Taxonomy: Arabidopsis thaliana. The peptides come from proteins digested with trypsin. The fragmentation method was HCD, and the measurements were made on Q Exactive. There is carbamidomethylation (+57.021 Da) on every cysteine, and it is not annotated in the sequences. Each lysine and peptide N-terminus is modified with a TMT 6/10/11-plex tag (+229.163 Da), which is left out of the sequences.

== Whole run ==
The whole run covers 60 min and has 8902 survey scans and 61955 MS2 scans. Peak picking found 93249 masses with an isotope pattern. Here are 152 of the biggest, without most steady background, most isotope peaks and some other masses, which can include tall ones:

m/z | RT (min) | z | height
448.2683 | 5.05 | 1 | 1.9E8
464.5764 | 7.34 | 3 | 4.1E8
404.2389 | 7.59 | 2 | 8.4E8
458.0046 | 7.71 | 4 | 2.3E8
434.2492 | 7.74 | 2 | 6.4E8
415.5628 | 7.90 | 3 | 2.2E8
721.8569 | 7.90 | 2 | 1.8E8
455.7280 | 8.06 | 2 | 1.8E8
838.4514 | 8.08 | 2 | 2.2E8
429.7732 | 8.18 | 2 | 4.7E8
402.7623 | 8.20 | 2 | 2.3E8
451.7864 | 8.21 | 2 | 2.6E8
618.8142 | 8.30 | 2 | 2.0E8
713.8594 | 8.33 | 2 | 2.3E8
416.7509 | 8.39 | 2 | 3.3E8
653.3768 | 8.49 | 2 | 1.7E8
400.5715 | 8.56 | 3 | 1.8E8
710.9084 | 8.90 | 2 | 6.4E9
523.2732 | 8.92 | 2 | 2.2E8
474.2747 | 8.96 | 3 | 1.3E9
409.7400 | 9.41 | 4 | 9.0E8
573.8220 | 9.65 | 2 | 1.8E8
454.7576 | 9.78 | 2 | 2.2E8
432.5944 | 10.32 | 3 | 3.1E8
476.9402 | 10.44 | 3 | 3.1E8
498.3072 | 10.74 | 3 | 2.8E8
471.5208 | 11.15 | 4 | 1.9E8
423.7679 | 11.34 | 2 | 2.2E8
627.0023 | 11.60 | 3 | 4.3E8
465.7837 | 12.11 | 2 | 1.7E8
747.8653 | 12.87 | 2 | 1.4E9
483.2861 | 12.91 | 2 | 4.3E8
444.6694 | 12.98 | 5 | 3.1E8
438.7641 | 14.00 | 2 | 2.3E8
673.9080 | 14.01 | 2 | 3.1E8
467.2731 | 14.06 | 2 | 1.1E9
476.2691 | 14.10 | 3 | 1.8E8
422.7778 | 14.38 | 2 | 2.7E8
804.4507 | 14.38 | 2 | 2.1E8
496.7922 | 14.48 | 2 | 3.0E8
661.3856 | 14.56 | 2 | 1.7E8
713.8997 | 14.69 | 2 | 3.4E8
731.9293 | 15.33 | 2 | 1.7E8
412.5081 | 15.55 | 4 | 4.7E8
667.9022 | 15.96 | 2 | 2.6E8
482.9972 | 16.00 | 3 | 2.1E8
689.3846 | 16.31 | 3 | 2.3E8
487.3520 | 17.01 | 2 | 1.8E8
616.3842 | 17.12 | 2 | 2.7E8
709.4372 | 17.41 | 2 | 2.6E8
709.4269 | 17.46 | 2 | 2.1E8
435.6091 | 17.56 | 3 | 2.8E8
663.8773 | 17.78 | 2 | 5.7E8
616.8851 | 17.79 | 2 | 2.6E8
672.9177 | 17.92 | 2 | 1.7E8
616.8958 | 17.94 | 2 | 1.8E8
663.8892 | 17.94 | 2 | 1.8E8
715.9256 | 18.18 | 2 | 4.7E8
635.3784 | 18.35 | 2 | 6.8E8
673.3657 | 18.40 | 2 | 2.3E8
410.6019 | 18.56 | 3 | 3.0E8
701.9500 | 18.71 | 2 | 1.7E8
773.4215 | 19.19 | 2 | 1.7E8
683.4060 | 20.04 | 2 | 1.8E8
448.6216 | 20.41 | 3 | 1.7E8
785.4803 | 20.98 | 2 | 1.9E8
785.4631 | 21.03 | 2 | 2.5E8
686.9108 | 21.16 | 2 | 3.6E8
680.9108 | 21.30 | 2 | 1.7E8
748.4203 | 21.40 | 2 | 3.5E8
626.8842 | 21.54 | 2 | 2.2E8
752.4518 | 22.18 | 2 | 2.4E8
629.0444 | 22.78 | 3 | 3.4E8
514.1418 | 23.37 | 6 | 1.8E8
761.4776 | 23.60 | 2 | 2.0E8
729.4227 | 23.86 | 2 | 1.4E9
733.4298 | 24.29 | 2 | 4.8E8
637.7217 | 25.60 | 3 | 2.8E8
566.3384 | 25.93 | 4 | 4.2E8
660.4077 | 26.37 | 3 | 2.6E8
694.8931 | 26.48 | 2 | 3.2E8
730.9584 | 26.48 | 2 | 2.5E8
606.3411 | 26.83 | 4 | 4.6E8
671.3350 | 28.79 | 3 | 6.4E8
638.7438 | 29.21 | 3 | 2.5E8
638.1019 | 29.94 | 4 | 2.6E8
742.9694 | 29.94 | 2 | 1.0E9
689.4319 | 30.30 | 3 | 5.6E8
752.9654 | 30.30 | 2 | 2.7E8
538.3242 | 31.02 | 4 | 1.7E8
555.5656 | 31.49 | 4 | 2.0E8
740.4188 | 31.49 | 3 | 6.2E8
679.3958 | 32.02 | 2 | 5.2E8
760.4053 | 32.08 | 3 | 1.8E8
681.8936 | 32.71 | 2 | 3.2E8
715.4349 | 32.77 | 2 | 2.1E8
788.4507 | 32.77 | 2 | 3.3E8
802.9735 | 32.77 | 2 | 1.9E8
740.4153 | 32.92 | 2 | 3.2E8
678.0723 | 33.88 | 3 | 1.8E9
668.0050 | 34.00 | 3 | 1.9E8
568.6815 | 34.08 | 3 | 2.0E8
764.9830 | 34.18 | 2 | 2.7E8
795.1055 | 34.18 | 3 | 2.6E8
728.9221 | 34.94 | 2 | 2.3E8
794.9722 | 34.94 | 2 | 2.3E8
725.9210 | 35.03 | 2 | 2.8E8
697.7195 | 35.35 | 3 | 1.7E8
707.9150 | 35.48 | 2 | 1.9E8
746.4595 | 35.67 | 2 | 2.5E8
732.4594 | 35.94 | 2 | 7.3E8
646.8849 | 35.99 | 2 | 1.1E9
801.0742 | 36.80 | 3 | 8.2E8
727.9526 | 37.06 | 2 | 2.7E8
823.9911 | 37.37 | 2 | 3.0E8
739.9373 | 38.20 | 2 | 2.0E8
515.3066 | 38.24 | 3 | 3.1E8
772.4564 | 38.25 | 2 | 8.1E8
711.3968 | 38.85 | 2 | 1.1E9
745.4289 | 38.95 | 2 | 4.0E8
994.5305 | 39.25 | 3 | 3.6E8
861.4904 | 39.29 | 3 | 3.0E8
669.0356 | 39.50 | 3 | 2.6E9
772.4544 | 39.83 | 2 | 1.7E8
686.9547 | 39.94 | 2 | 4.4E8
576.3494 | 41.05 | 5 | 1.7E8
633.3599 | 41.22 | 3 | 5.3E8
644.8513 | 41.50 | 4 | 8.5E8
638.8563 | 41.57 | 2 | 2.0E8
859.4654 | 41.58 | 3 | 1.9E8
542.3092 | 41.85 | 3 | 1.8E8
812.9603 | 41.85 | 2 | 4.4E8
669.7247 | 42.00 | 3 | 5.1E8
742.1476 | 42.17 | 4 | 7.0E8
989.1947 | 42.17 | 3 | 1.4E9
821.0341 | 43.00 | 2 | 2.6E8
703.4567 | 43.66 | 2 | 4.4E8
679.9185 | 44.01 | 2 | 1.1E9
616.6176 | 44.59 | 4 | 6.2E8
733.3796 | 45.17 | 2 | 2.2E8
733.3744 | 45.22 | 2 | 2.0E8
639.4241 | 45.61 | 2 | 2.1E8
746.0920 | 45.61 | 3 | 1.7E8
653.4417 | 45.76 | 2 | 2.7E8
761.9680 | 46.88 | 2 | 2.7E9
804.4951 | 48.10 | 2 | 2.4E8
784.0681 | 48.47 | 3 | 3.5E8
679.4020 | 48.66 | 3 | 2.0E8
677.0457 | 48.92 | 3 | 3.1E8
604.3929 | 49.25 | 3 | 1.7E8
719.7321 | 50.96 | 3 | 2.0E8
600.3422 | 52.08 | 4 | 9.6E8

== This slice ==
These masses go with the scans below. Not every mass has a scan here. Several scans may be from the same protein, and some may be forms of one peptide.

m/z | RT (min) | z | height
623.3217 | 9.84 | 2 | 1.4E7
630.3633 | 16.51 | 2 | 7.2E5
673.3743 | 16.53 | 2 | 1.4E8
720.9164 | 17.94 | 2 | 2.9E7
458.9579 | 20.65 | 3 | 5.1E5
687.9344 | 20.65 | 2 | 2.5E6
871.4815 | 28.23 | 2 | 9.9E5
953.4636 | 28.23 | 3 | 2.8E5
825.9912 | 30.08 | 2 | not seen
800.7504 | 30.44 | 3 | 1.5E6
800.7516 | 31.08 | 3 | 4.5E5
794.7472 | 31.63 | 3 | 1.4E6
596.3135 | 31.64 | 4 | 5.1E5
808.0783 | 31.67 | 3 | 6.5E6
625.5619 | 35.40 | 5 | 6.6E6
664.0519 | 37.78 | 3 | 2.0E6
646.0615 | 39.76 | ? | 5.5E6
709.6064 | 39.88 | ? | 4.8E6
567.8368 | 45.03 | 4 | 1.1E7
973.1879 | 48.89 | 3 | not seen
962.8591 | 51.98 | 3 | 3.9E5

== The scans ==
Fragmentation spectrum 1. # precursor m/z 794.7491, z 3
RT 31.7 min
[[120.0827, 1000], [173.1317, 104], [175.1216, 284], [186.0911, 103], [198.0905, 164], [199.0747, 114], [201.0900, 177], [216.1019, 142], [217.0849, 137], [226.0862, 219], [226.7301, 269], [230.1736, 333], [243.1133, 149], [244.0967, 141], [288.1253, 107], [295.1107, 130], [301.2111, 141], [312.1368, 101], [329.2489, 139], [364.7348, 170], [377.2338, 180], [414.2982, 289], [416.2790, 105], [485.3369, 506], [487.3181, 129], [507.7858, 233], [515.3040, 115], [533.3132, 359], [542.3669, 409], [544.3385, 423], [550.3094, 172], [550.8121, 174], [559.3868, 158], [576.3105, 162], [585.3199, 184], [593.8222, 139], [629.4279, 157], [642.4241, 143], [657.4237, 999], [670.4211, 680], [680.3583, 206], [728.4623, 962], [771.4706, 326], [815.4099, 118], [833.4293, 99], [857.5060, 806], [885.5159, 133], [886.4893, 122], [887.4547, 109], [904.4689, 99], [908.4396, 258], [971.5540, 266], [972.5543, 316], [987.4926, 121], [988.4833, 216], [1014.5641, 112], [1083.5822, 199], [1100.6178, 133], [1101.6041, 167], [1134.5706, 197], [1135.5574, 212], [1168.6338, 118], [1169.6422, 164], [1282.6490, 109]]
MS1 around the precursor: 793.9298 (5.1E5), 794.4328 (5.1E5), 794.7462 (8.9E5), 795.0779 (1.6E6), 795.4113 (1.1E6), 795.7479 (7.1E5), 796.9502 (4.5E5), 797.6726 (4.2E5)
Identified fragments: imm F at 120.0827, y1 at 175.1216, cleaved tag at 230.1736, b1 at 301.2111, b2 at 414.2982, b3 at 485.3369, y5-H2O at 515.3040, y5 at 533.3132, b4 at 542.3669, a5 at 642.4241, b5 at 670.4211, b6 at 771.4706, y8-H2O at 815.4099, y8 at 833.4293, b7 at 885.5159, y9-NH3 at 887.4547, y9 at 904.4689, y10 at 987.4926, b8 at 1014.5641, b9-H2O at 1083.5822, b9 at 1101.6041, y11 at 1134.5706, y11 M+1 at 1135.5574
Match: ALAGQTNESFFT(-h2o)ANADALSSR
P(correct): 85%
Competing matches: another sequence or form (confidence 15%)
Source protein: 5-methyltetrahydropteroyltriglutamate--homocysteine methyltransferase 2 (MS2, Q9SRV5)

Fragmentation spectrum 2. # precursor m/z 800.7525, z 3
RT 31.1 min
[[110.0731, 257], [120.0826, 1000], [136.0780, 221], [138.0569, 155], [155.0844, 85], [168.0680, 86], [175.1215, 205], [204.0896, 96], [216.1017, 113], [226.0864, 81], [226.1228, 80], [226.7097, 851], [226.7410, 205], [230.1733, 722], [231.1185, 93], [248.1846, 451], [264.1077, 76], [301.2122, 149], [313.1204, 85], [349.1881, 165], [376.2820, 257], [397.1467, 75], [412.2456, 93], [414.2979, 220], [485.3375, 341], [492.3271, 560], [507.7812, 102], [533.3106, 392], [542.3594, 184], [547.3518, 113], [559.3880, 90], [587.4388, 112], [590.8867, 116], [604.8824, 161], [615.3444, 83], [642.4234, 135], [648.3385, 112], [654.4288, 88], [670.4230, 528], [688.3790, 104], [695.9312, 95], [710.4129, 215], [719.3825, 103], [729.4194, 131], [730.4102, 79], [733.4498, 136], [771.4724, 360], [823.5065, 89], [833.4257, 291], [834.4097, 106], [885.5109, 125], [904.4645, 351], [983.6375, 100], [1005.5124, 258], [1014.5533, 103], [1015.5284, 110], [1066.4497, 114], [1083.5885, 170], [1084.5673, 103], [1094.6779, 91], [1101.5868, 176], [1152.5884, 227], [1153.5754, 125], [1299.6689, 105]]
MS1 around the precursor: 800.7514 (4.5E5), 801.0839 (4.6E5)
Relative to scan 1, this peptide measures about 18.01 Da heavier. Recurring here: that scan's b6, b7, b8, b9, y1, y5, y8 and y9. Shifted by that mass: that scan's y10 to 1005.5124, y11 to 1152.5884.
Identified fragments: imm F at 120.0826, y1 at 175.1215, internal-TN at 216.1017, cleaved tag at 230.1733, b1 at 301.2122, y3 at 349.1881, b2 at 414.2979, b3 at 485.3375, y5 at 533.3106, b4 at 542.3594, a5 at 642.4234, y6 at 648.3385, b5 at 670.4230, y7 at 719.3825, b6 at 771.4724, y8 at 833.4257, b7 at 885.5109, y9 at 904.4645, y10 at 1005.5124, b8 at 1014.5533, b9-H2O at 1083.5885, b9-NH3 at 1084.5673, b9 at 1101.5868, y11 at 1152.5884, y11 M+1 at 1153.5754, y12 at 1299.6689
Match: ALAGQTNESFFTANADALSSR
P(correct): 99%
Source protein: 5-methyltetrahydropteroyltriglutamate--homocysteine methyltransferase 2 (MS2, Q9SRV5)

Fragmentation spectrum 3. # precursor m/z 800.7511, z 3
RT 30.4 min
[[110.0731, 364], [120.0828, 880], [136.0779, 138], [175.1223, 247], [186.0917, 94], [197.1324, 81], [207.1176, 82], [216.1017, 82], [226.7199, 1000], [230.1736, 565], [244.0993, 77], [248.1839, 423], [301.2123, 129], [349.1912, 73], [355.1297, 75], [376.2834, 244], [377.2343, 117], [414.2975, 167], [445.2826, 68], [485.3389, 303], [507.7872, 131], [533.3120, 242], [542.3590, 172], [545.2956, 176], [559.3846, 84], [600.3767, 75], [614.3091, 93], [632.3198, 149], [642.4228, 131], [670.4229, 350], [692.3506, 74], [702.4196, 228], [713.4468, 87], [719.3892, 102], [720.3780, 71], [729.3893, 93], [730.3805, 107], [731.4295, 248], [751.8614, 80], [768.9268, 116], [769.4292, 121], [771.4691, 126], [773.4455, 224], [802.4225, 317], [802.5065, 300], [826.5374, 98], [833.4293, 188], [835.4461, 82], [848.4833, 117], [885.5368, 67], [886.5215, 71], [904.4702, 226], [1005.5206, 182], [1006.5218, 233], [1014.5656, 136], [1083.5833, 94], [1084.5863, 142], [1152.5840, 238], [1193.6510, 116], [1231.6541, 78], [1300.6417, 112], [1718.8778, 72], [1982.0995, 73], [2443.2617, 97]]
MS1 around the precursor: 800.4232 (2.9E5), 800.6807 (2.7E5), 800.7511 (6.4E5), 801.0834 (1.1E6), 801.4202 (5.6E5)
The same precursor as scan 2. Recurring here: that scan's y1, y3, y5, y7, y8, y9, y10 and y11.
Identified fragments: imm F at 120.0828, y1 at 175.1223, cleaved tag at 230.1736, b1 at 301.2123, y3 at 349.1912, b2 at 414.2975, b3 at 485.3389, y5 at 533.3120, b4 at 542.3590, a5 at 642.4228, b5 at 670.4229, y7 at 719.3892, b6 at 771.4691, y8 at 833.4293, y9 at 904.4702, y10 at 1005.5206, b8 at 1014.5656, b9-H2O at 1083.5833, b9-NH3 at 1084.5863, y11 at 1152.5840, b10-NH3 at 1231.6541
Match: ALAGQTNESFFTANADALSSR
P(correct): 99%
Source protein: 5-methyltetrahydropteroyltriglutamate--homocysteine methyltransferase 2 (MS2, Q9SRV5)

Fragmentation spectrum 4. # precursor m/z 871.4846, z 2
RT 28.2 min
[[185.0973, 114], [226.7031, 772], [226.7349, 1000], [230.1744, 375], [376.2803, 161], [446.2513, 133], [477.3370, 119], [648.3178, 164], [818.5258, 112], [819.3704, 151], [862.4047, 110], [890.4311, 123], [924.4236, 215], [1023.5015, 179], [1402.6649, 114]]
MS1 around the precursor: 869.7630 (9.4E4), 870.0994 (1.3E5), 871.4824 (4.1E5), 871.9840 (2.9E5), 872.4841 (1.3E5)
Identified fragments: cleaved tag at 230.1744, y1 at 376.2803, b2 at 446.2513, y2 at 477.3370, b4 at 648.3178, y5 at 818.5258, b6 at 924.4236, b7 at 1023.5015
Match: TDSDFEVLETK
P(correct): 99%
Source protein: IQ domain-containing protein IQM1 (IQM1, O82645)

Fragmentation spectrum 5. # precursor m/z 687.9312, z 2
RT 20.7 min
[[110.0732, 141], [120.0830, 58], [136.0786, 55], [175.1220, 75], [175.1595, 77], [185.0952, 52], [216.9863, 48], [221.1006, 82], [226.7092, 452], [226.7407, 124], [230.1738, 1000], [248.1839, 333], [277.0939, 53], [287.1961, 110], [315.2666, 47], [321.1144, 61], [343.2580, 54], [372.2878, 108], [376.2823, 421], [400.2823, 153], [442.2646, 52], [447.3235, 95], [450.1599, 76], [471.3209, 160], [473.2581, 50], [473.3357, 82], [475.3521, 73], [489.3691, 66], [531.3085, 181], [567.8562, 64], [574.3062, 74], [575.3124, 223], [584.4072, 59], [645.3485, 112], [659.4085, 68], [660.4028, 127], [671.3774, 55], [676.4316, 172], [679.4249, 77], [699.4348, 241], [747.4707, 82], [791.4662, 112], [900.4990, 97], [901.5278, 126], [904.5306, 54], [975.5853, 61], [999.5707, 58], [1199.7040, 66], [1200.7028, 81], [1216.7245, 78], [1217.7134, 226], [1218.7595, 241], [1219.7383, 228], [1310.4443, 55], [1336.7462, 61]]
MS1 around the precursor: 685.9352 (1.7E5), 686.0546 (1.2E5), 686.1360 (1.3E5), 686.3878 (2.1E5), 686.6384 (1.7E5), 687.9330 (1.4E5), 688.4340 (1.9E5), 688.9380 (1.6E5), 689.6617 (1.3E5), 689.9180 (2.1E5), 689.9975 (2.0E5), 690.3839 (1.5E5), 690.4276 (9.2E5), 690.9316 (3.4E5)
Identified fragments: cleaved tag at 230.1738, b1 at 287.1961, a2 at 372.2878, y1 at 376.2823, b2 at 400.2823, b3 at 471.3209, y2 at 475.3521, b4 at 584.4072, y4-NH3 at 659.4085, y4 at 676.4316, parent-NH3(2+) at 679.4249, b5 at 699.4348, y5 at 791.4662, y7 at 975.5853
Match: GIALDSNVK
P(correct): 99%
Source protein: Probable transcription factor At1g61730 (At1g61730, Q9SYA9)

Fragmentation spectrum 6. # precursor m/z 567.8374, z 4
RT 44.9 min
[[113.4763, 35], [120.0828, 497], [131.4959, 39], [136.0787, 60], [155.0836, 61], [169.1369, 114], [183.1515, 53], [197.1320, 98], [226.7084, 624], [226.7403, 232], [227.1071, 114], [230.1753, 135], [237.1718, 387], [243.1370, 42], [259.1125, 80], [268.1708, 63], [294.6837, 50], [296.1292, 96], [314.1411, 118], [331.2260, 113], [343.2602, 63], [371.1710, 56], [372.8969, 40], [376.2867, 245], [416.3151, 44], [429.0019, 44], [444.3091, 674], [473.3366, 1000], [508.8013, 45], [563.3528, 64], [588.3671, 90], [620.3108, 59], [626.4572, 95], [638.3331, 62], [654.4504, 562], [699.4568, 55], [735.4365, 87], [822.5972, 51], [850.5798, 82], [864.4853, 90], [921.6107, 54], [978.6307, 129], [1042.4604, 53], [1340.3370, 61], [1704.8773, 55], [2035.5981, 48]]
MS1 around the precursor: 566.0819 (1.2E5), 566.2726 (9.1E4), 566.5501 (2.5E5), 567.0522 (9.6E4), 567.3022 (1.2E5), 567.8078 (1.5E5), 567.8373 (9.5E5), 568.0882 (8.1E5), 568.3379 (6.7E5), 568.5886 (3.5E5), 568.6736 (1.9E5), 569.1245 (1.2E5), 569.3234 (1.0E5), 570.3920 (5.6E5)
Identified fragments: imm F at 120.0828, internal-GP at 155.0836, internal-PV-CO at 169.1369, internal-PV at 197.1320, internal-PE at 227.1071, cleaved tag at 230.1753, y2(2+) at 237.1718, internal-IE at 243.1370, internal-PVA at 268.1708, y3(2+) at 294.6837, internal-PES-H2O at 296.1292, internal-PES at 314.1411, b1 at 331.2260, y1 at 376.2867, a2 at 416.3151, b2 at 444.3091, y2 at 473.3366, y3 at 588.3671, a4 at 626.4572, b4 at 654.4504, y4 at 735.4365, b6 at 850.5798, y5 at 864.4853, b7 at 921.6107, b8 at 978.6307
Match: TIPIPVAGPESIEFDPK
P(correct): 99%
Source protein: Protein STRICTOSIDINE SYNTHASE-LIKE 9 (SSL9, Q9M1J6)

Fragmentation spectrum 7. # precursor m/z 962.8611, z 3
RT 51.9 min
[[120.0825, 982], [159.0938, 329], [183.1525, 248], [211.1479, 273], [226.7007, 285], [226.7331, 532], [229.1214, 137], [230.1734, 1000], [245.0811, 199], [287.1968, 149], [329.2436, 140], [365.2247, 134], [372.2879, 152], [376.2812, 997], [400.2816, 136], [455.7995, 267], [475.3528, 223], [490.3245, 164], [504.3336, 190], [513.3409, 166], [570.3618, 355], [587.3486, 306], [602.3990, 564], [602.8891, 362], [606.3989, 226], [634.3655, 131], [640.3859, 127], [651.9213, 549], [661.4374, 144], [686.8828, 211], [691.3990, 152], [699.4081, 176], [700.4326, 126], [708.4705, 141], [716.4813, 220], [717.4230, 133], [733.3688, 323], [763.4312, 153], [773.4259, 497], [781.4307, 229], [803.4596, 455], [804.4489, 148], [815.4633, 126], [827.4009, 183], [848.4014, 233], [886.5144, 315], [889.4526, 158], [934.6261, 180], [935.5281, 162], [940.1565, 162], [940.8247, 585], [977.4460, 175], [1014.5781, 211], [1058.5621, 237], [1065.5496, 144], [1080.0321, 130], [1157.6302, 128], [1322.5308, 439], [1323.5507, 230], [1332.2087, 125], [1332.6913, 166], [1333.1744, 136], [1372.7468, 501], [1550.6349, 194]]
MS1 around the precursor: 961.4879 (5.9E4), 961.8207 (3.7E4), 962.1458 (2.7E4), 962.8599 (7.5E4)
Identified fragments: imm F at 120.0825, imm W at 159.0938, cleaved tag at 230.1734, y1 at 376.2812, y2 at 513.3409, y3 at 570.3618, b5 at 587.3486, y4 at 699.4081, b6 at 773.4259, b7 at 886.5144, b8 at 1014.5781, y7 at 1058.5621, y8 at 1157.6302
Match: AAGASWIQLDEPLFVMDLEGHK at M+1
P(correct): 90%
Source protein: 5-methyltetrahydropteroyltriglutamate--homocysteine methyltransferase 2 (MS2, Q9SRV5)

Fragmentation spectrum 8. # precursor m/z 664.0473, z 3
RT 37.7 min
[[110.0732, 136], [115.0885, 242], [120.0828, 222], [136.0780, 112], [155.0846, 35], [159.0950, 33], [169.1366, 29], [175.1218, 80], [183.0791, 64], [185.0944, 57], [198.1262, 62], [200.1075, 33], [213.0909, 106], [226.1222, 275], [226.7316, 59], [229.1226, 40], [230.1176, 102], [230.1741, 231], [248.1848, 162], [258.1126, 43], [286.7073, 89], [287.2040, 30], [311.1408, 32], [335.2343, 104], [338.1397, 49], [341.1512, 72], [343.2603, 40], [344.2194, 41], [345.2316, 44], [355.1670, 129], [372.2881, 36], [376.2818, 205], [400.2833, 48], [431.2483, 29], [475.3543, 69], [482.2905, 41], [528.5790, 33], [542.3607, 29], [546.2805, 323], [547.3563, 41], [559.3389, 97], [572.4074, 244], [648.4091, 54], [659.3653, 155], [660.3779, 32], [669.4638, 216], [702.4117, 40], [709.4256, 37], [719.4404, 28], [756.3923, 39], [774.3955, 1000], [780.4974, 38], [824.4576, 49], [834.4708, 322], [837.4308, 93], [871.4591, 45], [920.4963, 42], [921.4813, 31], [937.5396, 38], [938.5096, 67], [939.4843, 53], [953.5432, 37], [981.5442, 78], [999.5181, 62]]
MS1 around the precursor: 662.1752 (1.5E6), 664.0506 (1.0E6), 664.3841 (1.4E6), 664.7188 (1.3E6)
Identified fragments: imm F at 120.0828, cleaved tag at 230.1741, y3(2+) at 286.7073, y3(2+) M+1 at 287.2040, y4(2+) at 335.2343, internal-PDQ at 341.1512, a2 at 372.2881, y1 at 376.2818, b2 at 400.2833, y2 at 475.3543, b3 at 547.3563, y3 at 572.4074, b4 at 648.4091, y4 at 669.4638, b5 at 719.4404, y5-NH3 at 780.4974, b6 at 834.4708, a7 at 953.5432, b7 at 981.5442
Match: GIFTADFPDQPPVK
P(correct): 99%
Source protein: Laccase-7 (LAC7, Q9SR40)

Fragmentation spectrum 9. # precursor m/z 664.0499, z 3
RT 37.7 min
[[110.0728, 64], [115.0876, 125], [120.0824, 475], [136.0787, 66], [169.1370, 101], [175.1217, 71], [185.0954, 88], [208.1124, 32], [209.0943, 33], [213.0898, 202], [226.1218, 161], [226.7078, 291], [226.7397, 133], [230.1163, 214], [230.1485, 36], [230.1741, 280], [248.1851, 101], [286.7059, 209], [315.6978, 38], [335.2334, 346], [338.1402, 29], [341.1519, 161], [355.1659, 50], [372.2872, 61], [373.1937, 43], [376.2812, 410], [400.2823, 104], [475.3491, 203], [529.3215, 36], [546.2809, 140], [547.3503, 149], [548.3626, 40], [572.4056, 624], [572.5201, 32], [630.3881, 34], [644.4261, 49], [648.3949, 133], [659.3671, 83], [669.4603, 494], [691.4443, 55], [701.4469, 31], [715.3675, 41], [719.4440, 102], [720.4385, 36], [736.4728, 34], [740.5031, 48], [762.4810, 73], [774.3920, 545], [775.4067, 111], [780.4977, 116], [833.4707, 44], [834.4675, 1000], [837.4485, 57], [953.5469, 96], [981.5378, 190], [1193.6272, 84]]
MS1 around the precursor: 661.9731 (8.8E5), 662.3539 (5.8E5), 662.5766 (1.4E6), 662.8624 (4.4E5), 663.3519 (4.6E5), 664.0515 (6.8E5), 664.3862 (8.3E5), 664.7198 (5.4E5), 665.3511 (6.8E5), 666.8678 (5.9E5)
The same precursor as scan 8 and at about the same time. Shared peaks include scan 8's b6, b7, y1, y2, y3, y3(2+), y4 and y4(2+).
Identified fragments: imm F at 120.0824, internal-PD-CO at 185.0954, internal-PD at 213.0898, internal-QP at 226.1218, cleaved tag at 230.1741, y3(2+) at 286.7059, y4(2+) at 335.2334, internal-PDQ at 341.1519, a2 at 372.2872, y1 at 376.2812, b2 at 400.2823, y2 at 475.3491, b3 at 547.3503, b3 M+1 at 548.3626, y3 at 572.4056, b4-H2O at 630.3881, b4 at 648.3949, y4 at 669.4603, a5 at 691.4443, b5 at 719.4440, b5 M+1 at 720.4385, y5-NH3 at 780.4977, b6 at 834.4675, a7 at 953.5469, b7 at 981.5378, b9 at 1193.6272
Match: GIFTADFPDQPPVK
P(correct): 99%
Source protein: Laccase-7 (LAC7, Q9SR40)

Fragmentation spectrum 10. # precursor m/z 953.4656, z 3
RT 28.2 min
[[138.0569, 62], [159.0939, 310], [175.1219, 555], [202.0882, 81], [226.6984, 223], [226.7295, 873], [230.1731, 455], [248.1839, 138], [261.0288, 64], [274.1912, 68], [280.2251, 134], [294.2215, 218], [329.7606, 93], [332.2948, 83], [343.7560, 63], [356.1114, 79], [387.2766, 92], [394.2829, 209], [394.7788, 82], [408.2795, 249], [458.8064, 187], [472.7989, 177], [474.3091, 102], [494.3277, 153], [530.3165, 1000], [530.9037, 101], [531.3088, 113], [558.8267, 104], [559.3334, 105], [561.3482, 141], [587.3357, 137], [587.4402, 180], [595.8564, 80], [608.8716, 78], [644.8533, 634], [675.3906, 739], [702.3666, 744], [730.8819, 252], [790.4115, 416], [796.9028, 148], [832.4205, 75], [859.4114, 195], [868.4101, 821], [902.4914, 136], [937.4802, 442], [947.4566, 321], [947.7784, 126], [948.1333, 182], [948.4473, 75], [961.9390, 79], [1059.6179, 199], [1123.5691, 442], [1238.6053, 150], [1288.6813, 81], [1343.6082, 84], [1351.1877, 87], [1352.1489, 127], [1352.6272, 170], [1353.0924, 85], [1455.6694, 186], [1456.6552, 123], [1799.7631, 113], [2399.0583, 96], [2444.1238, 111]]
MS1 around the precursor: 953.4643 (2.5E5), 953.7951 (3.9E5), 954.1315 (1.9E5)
Identified fragments: imm W at 159.0939, y1 at 175.1219, internal-NS at 202.0882, cleaved tag at 230.1731, y2 at 274.1912, b1(2+) at 294.2215, b2(2+) at 343.7560, y3 at 387.2766, b3(2+) at 408.2795, b4(2+) at 472.7989, y4 at 474.3091, b5(2+) at 530.3165, b6(2+) at 558.8267, b6(2+) M+1 at 559.3334, y5 at 561.3482, b7(2+) at 587.3357, b1 at 587.4402, b8(2+) at 644.8533, y6 at 675.3906, b9(2+) at 702.3666, b10(2+) at 730.8819, y7 at 790.4115, b12-H2O(2+) at 859.4114, b12(2+) at 868.4101, y8 at 937.4802, parent-H2O(3+) at 947.4566, parent-NH3(3+) at 947.7784, b5 at 1059.6179, y9 at 1123.5691, y10 at 1238.6053, b8 at 1288.6813, y12 at 1455.6694, y12 M+1 at 1456.6552, y16 at 1799.7631
Match: KVEEDGGDDGCDWFDNSSLVR
P(correct): 99%
Source protein: Probable transcription factor At1g61730 (At1g61730, Q9SYA9)

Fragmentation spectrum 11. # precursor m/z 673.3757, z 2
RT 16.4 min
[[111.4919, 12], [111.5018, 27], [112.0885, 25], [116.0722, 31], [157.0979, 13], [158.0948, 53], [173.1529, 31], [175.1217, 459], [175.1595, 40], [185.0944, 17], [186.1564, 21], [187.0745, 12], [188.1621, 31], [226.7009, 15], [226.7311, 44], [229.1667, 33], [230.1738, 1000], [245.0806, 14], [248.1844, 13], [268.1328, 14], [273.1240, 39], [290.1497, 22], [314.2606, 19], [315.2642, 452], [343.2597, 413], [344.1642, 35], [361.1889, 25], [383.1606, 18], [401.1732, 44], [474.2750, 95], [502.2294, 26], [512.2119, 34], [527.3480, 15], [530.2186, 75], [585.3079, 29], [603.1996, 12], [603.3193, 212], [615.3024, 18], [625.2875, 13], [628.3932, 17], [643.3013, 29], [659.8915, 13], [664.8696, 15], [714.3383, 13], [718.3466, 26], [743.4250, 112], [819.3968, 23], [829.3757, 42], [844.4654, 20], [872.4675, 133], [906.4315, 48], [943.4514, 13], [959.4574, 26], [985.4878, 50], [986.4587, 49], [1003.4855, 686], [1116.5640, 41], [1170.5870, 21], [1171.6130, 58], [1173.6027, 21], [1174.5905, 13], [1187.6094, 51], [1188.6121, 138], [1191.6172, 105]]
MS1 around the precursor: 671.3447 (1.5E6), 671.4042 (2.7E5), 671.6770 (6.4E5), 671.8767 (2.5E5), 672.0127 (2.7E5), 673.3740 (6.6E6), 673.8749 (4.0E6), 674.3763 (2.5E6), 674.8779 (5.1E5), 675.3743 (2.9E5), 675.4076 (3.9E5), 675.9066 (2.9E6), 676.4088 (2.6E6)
Identified fragments: imm R-NH3 at 112.0885, internal-PS-CO at 157.0979, y1-NH3 at 158.0948, y1 at 175.1217, internal-PS at 185.0944, internal-AD at 187.0745, cleaved tag at 230.1738, internal-DE at 245.0806, y2-NH3 at 273.1240, y2 at 290.1497, a1 at 315.2642, b1 at 343.2597, y3-NH3 at 344.1642, y3 at 361.1889, internal-PSTD at 401.1732, y4 at 474.2750, b3 at 527.3480, internal-PSTDE at 530.2186, y5-H2O at 585.3079, y5 at 603.3193, b4 at 628.3932, internal-PSTDEI at 643.3013, y6 at 718.3466, b5 at 743.4250, y7 at 819.3968, a6 at 844.4654, b6 at 872.4675, y8 at 906.4315, y9-NH3 at 986.4587, y9 at 1003.4855, b9 at 1171.6130
Match: IPSTDEIADR
P(correct): 98%
Source protein: 5-methyltetrahydropteroyltriglutamate--homocysteine methyltransferase 2 (MS2, Q9SRV5)

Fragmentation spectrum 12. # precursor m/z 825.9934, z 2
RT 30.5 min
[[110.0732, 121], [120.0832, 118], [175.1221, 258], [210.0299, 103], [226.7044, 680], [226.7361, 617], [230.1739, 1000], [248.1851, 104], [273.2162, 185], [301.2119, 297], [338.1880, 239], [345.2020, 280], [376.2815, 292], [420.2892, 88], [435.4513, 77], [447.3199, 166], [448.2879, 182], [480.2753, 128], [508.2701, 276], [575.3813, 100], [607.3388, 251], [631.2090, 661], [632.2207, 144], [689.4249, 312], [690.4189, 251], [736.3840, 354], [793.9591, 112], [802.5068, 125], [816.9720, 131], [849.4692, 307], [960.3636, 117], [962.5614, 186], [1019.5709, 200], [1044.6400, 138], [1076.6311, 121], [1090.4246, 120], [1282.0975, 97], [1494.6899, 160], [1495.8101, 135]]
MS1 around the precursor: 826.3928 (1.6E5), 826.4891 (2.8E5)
Identified fragments: cleaved tag at 230.1739, b1 at 345.2020, y1 at 376.2815, y2 at 447.3199, a2 at 480.2753, b2 at 508.2701, y3 at 575.3813, b3 at 607.3388, y4 at 689.4249, y4 M+1 at 690.4189, b4 at 736.3840, y5 at 802.5068, b5 at 849.4692, b6 at 962.5614, y7 at 1044.6400
Match: DYVELINQAK
P(correct): 99%
Source protein: hypothetical protein (At5g48790, A0A178UIU7)

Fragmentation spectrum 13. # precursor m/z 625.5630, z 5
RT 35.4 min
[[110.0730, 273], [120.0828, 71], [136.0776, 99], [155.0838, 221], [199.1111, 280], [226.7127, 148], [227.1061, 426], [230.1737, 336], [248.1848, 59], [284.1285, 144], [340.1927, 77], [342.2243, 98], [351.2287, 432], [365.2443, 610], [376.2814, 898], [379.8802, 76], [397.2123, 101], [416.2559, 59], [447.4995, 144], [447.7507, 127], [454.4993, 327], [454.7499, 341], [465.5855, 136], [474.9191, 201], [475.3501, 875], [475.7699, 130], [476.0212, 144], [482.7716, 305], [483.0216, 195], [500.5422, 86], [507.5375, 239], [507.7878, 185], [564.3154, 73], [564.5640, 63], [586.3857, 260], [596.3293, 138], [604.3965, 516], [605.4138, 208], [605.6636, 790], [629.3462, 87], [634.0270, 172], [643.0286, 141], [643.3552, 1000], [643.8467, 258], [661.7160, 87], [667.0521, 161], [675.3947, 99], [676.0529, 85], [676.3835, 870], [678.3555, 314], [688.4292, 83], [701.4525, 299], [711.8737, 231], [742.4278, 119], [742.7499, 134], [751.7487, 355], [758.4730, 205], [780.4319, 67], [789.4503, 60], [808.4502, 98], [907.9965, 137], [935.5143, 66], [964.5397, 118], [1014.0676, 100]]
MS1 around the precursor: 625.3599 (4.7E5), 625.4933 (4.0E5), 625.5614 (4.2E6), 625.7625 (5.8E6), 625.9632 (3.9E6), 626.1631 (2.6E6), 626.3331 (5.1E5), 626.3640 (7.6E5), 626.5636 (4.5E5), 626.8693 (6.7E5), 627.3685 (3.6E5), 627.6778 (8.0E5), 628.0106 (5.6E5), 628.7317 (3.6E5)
Identified fragments: imm H at 110.0730, imm F at 120.0828, imm Y at 136.0776, internal-GP at 155.0838, internal-PE-CO at 199.1111, internal-PE at 227.1061, cleaved tag at 230.1737, internal-GPE at 284.1285, internal-PEL at 340.1927, y4-H2O(2+) at 342.2243, y4(2+) at 351.2287, y1 at 376.2814, internal-PELG at 397.2123, y2 at 475.3501, y3-H2O at 586.3857, y3 at 604.3965, b10(3+) at 605.6636, b11(3+) at 643.3552, b7(2+) at 676.3835, y4 at 701.4525, b14(3+) at 751.7487, y5 at 758.4730, b15(3+) at 789.4503, b16(3+) at 808.4502, b10(2+) at 907.9965, y14-NH3(2+) at 935.5143, b11(2+) at 964.5397, b12(2+) at 1014.0676
Match: TKWFDTNYHYIVPELGPEVK
P(correct): 99%
Source protein: 5-methyltetrahydropteroyltriglutamate--homocysteine methyltransferase 2 (MS2, Q9SRV5)

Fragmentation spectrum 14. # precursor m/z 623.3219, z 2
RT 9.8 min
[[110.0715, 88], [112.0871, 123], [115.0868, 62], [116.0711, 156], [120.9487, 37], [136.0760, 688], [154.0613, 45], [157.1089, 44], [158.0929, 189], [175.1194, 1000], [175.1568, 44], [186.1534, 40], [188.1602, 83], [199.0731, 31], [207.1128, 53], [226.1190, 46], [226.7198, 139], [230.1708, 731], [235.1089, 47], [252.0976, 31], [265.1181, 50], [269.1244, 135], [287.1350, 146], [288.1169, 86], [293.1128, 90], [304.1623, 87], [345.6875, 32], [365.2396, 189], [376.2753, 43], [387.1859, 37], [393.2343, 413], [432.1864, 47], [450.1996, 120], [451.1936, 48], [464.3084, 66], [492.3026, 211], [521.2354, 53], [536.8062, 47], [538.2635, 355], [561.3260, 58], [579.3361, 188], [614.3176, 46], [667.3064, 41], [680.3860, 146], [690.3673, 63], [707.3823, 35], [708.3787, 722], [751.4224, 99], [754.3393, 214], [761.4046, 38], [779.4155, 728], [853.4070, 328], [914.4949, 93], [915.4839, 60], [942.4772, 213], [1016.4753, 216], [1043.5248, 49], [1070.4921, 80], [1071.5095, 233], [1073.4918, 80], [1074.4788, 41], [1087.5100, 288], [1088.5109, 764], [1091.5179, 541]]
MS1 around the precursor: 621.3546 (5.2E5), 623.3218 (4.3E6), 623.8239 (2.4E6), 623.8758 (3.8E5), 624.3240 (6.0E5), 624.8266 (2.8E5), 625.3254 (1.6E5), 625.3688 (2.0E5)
Identified fragments: imm R-NH3 at 112.0871, imm Y at 136.0760, y1-H2O at 157.1089, y1-NH3 at 158.0929, y1 at 175.1194, internal-AY-CO at 207.1128, cleaved tag at 230.1708, internal-AY at 235.1089, internal-YE-CO at 265.1181, y2-NH3 at 287.1350, internal-SEA at 288.1169, internal-YE at 293.1128, y2 at 304.1623, a1 at 365.2396, internal-VSEA at 387.1859, b1 at 393.2343, y3-NH3 at 450.1996, a2 at 464.3084, b2 at 492.3026, y4-NH3 at 521.2354, y4 at 538.2635, b3-H2O at 561.3260, b3 at 579.3361, parent-H2O(2+) at 614.3176, y5 at 667.3064, a4 at 680.3860, b4-H2O at 690.3673, b4 at 708.3787, a5 at 751.4224, y6 at 754.3393, b5-H2O at 761.4046, b5 at 779.4155, y7 at 853.4070, a6 at 914.4949, a6 M+1 at 915.4839, b6 at 942.4772
Match: YVSEAYER
P(correct): 90%
Source protein: Protein STRICTOSIDINE SYNTHASE-LIKE 9 (SSL9, Q9M1J6)

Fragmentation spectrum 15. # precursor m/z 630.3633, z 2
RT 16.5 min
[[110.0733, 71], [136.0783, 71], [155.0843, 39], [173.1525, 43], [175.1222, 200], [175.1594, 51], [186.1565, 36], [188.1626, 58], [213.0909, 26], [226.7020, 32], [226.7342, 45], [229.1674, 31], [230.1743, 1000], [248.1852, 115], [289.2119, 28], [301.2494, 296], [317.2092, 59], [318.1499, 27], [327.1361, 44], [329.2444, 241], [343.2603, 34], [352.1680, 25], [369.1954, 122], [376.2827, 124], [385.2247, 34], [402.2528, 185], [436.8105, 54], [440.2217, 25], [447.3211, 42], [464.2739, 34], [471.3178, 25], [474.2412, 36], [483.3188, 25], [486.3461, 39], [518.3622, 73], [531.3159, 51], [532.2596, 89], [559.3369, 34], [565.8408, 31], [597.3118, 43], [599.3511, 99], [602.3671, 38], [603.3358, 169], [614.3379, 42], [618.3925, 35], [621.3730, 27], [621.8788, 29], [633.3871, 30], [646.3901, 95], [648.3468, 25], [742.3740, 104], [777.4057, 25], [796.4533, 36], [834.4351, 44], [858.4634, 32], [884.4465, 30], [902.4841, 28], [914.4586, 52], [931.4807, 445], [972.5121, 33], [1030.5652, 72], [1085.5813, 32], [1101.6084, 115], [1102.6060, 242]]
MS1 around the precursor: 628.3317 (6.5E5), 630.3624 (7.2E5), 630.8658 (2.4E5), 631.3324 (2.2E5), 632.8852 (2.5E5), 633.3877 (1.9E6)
Identified fragments: imm Y at 136.0783, y1 at 175.1222, cleaved tag at 230.1743, a1 at 301.2494, internal-PGY at 318.1499, internal-PDN at 327.1361, b1 at 329.2444, y3-NH3 at 385.2247, y3 at 402.2528, internal-PDNI at 440.2217, b3 at 483.3188, y5-NH3 at 597.3118, y5 at 614.3379, a4 at 618.3925, b4 at 646.3901, y6 at 777.4057, y7 at 834.4351, b6 at 858.4634, y8-NH3 at 914.4586, y8 at 931.4807, b7 at 972.5121, b8 at 1085.5813
Match: VPGYPDNIR
P(correct): 99%
Source protein: Protein STRICTOSIDINE SYNTHASE-LIKE 9 (SSL9, Q9M1J6)

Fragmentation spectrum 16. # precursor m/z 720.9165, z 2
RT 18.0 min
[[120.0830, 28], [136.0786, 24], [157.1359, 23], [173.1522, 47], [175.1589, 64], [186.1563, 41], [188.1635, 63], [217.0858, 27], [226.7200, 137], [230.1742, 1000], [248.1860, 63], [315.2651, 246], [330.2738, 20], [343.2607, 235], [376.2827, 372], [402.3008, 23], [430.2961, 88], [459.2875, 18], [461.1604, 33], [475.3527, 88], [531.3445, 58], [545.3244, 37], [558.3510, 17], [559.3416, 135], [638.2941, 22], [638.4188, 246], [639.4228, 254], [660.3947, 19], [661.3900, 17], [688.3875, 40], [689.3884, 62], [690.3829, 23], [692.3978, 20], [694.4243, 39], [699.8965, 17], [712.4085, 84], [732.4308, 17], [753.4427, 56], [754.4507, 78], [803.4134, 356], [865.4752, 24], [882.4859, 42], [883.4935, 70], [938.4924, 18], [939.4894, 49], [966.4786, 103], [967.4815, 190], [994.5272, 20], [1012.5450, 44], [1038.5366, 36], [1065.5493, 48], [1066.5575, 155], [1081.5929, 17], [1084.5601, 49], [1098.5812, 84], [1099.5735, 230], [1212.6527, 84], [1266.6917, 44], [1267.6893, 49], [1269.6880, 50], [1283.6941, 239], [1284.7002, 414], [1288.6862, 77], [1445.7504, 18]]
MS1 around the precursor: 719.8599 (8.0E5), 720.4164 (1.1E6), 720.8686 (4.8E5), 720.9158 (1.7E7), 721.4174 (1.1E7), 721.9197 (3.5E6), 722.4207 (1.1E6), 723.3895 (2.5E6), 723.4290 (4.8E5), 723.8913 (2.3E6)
Identified fragments: imm Y at 136.0786, cleaved tag at 230.1742, a1 at 315.2651, b1 at 343.2607, y1 at 376.2827, a2 at 402.3008, b2 at 430.2961, internal-SEED at 461.1604, y2 at 475.3527, a3 at 531.3445, b3 at 559.3416, y3 at 638.4188, a4 at 660.3947, a4 M+1 at 661.3900, b4 at 688.3875, parent-NH3(2+) at 712.4085, y4 at 753.4427, b5 at 803.4134, y5 at 882.4859, a6 at 938.4924, b6 at 966.4786, b7 at 1065.5493, y7 at 1098.5812
Match: ISEEDYVK
P(correct): 99%
Source protein: 5-methyltetrahydropteroyltriglutamate--homocysteine methyltransferase 2 (MS2, Q9SRV5)

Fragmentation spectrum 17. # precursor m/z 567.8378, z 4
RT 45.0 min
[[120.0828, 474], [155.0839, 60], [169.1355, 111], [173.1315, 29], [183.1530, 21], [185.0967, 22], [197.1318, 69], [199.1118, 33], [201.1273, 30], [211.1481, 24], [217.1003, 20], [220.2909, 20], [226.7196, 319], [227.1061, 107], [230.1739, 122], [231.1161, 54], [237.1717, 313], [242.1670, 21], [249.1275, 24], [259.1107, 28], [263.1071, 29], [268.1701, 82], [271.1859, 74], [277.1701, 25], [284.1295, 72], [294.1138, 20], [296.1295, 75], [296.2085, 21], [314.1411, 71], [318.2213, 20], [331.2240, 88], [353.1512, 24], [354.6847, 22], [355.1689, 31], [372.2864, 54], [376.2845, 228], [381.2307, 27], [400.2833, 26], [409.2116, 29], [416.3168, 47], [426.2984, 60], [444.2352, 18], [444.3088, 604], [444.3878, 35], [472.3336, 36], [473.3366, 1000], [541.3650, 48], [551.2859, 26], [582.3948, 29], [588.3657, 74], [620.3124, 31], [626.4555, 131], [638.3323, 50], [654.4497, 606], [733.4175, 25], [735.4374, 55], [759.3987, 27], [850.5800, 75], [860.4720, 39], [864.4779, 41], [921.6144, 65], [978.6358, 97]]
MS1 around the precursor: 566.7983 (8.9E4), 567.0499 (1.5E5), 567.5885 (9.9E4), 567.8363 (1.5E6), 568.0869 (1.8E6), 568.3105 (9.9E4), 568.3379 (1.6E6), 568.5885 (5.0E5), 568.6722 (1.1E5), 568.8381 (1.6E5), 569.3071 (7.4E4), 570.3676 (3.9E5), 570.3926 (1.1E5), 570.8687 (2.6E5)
The same precursor as scan 6 and at about the same time. The peaks in common include scan 6's b7, b8, y1, y2, y2(2+), y3, y4 and y5.
Identified fragments: imm F at 120.0828, internal-GP at 155.0839, internal-PV-CO at 169.1355, internal-SI-CO at 173.1315, internal-IP-CO at 183.1530, internal-PV at 197.1318, internal-PE-CO at 199.1118, internal-SI at 201.1273, internal-IP at 211.1481, internal-PE at 227.1061, cleaved tag at 230.1739, y2(2+) at 237.1717, internal-FD at 263.1071, internal-PVA at 268.1701, internal-GPE at 284.1295, internal-PES-H2O at 296.1295, internal-PES at 314.1411, b1 at 331.2240, internal-AGPE at 355.1689, y1 at 376.2845, a2 at 416.3168, b2-H2O at 426.2984, b2 at 444.3088, y2 at 473.3366, b3 at 541.3650, internal-PVAGPE at 551.2859, y3 at 588.3657, a4 at 626.4555, b4 at 654.4497, y4 at 735.4374, b6 at 850.5800, y5 at 864.4779, b7 at 921.6144, b8 at 978.6358
Match: TIPIPVAGPESIEFDPK
P(correct): 99%
Source protein: Protein STRICTOSIDINE SYNTHASE-LIKE 9 (SSL9, Q9M1J6)

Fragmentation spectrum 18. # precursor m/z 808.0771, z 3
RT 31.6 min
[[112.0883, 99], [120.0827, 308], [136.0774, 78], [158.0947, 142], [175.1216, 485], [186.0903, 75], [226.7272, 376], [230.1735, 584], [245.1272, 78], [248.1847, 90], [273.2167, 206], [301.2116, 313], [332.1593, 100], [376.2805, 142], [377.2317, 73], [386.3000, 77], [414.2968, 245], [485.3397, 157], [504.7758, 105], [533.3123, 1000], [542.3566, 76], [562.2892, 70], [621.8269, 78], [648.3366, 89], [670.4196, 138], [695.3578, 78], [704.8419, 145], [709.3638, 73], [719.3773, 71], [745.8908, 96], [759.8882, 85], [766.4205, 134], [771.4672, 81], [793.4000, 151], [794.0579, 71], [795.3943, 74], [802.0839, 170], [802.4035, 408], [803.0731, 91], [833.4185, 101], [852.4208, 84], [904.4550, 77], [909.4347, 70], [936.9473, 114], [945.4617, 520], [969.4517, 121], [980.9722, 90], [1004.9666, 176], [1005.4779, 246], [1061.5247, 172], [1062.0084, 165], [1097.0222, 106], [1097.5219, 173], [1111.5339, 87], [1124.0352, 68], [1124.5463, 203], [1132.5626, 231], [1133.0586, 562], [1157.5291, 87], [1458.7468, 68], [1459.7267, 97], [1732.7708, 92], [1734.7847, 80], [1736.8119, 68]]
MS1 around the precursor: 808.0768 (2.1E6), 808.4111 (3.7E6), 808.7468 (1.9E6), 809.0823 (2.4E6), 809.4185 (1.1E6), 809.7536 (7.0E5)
Compared with scan 2, this peptide measures about 21.97 Da heavier. Shared peaks include that scan's b5, b6, y1, y5, y6, y7, y8 and y9.
Identified fragments: imm R-NH3 at 112.0883, imm F at 120.0827, y1-NH3 at 158.0947, y1 at 175.1216, internal-GQ at 186.0903, cleaved tag at 230.1735, y2-NH3 at 245.1272, a1 at 273.2167, b1 at 301.2116, y3-NH3 at 332.1593, a2 at 386.3000, b2 at 414.2968, b3 at 485.3397, y5 at 533.3123, b4 at 542.3566, y6 at 648.3366, b5 at 670.4196, y7 at 719.3773, b6 at 771.4672, parent-H2O(3+) at 802.0839, parent-NH3(3+) at 802.4035, y8 at 833.4185, y9 at 904.4550, y18(2+) at 969.4517, y19(2+) at 1004.9666, y19(2+) M+1 at 1005.4779, y16-H2O at 1734.7847
Match: ALAGQTNESFFTANADALSSR + a sodium ion in place of a proton (+21.982 Da) (site open)
P(correct): 90%
Source protein: 5-methyltetrahydropteroyltriglutamate--homocysteine methyltransferase 2 (MS2, Q9SRV5)

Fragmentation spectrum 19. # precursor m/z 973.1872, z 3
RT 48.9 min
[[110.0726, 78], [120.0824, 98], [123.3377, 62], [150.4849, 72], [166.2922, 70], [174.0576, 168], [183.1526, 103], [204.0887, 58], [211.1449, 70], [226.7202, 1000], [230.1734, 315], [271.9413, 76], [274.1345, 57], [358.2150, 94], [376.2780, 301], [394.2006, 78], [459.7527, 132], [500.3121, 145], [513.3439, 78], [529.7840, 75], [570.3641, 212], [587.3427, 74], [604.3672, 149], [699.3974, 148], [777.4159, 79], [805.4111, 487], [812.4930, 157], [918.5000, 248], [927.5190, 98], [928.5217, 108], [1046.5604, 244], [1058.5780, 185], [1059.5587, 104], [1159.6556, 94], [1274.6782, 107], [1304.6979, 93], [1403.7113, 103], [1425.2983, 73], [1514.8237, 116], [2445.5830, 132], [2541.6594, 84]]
Identified fragments: imm H at 110.0726, imm F at 120.0824, internal-PL-CO at 183.1526, internal-PL at 211.1449, cleaved tag at 230.1734, internal-PLF at 358.2150, y1 at 376.2780, b4 at 500.3121, y2 at 513.3439, y7(2+) at 529.7840, y3 at 570.3641, b5 at 587.3427, y4 at 699.3974, a6 at 777.4159, b6 at 805.4111, y5 at 812.4930, b7 at 918.5000, y6 at 927.5190, y6 M+1 at 928.5217, b8 at 1046.5604, y7 at 1058.5780, b9 at 1159.6556, b10 at 1274.6782, y9 at 1304.6979, b11 at 1403.7113, y11 at 1514.8237
Match: AAGASW(diox)IQLDEPLFVMDLEGHK
P(correct): 90%
Source protein: 5-methyltetrahydropteroyltriglutamate--homocysteine methyltransferase 2 (MS2, Q9SRV5)

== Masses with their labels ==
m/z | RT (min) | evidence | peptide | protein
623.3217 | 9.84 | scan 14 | YVSEAYER | SSL9
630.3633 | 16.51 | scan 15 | VPGYPDNIR | SSL9
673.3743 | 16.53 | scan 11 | IPSTDEIADR | MS2
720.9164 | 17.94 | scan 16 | ISEEDYVK | MS2
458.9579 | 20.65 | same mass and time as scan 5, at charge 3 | GIALDSNVK | At1g61730
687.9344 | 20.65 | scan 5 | GIALDSNVK | At1g61730
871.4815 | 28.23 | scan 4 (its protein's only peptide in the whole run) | TDSDFEVLETK | IQM1 (rests on one peptide)
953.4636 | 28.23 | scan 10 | KVEEDGGDDGCDWFDNSSLVR | At1g61730
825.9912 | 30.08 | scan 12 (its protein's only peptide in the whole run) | DYVELINQAK | hypothetical protein (A0A178UIU7) (rests on one peptide)
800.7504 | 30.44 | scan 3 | ALAGQTNESFFTANADALSSR | MS2
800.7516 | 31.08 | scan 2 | ALAGQTNESFFTANADALSSR | MS2
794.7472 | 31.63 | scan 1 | ALAGQTNESFFT(-h2o)ANADALSSR | MS2
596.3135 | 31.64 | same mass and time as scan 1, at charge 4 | ALAGQTNESFFT(-h2o)ANADALSSR | MS2
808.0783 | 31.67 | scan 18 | ALAGQTNESFFTANADALSSR and a sodium ion in place of a proton (+21.982 Da), position not fixed by the fragments | MS2
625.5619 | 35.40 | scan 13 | TKWFDTNYHYIVPELGPEVK | MS2
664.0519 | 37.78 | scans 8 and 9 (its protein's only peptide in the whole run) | GIFTADFPDQPPVK | LAC7 (rests on one peptide)
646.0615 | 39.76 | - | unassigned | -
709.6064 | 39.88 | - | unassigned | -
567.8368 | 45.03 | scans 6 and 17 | TIPIPVAGPESIEFDPK | SSL9
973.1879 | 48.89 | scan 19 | AAGASW(diox)IQLDEPLFVMDLEGHK | MS2
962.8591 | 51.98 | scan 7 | AAGASWIQLDEPLFVMDLEGHK at M+1 | MS2

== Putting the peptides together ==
- Scans 1, 2, 3, 7, 11, 13, 16, 18 and 19: 5 peptides of 5-methyltetrahydropteroyltriglutamate--homocysteine methyltransferase 2 (MS2, Q9SRV5). These scans cover residues 110-129, 197-218, 367-387, 458-465 and 705-714 of its 765 residues.
- Scans 5 and 10: 2 peptides of Probable transcription factor At1g61730 (At1g61730, Q9SYA9). These scans cover residues 248-256 and 289-309 of its 376 residues.
- Scans 6, 14, 15 and 17: 3 peptides of Protein STRICTOSIDINE SYNTHASE-LIKE 9 (SSL9, Q9M1J6). These scans cover residues 46-62, 256-264 and 342-349 of its 370 residues.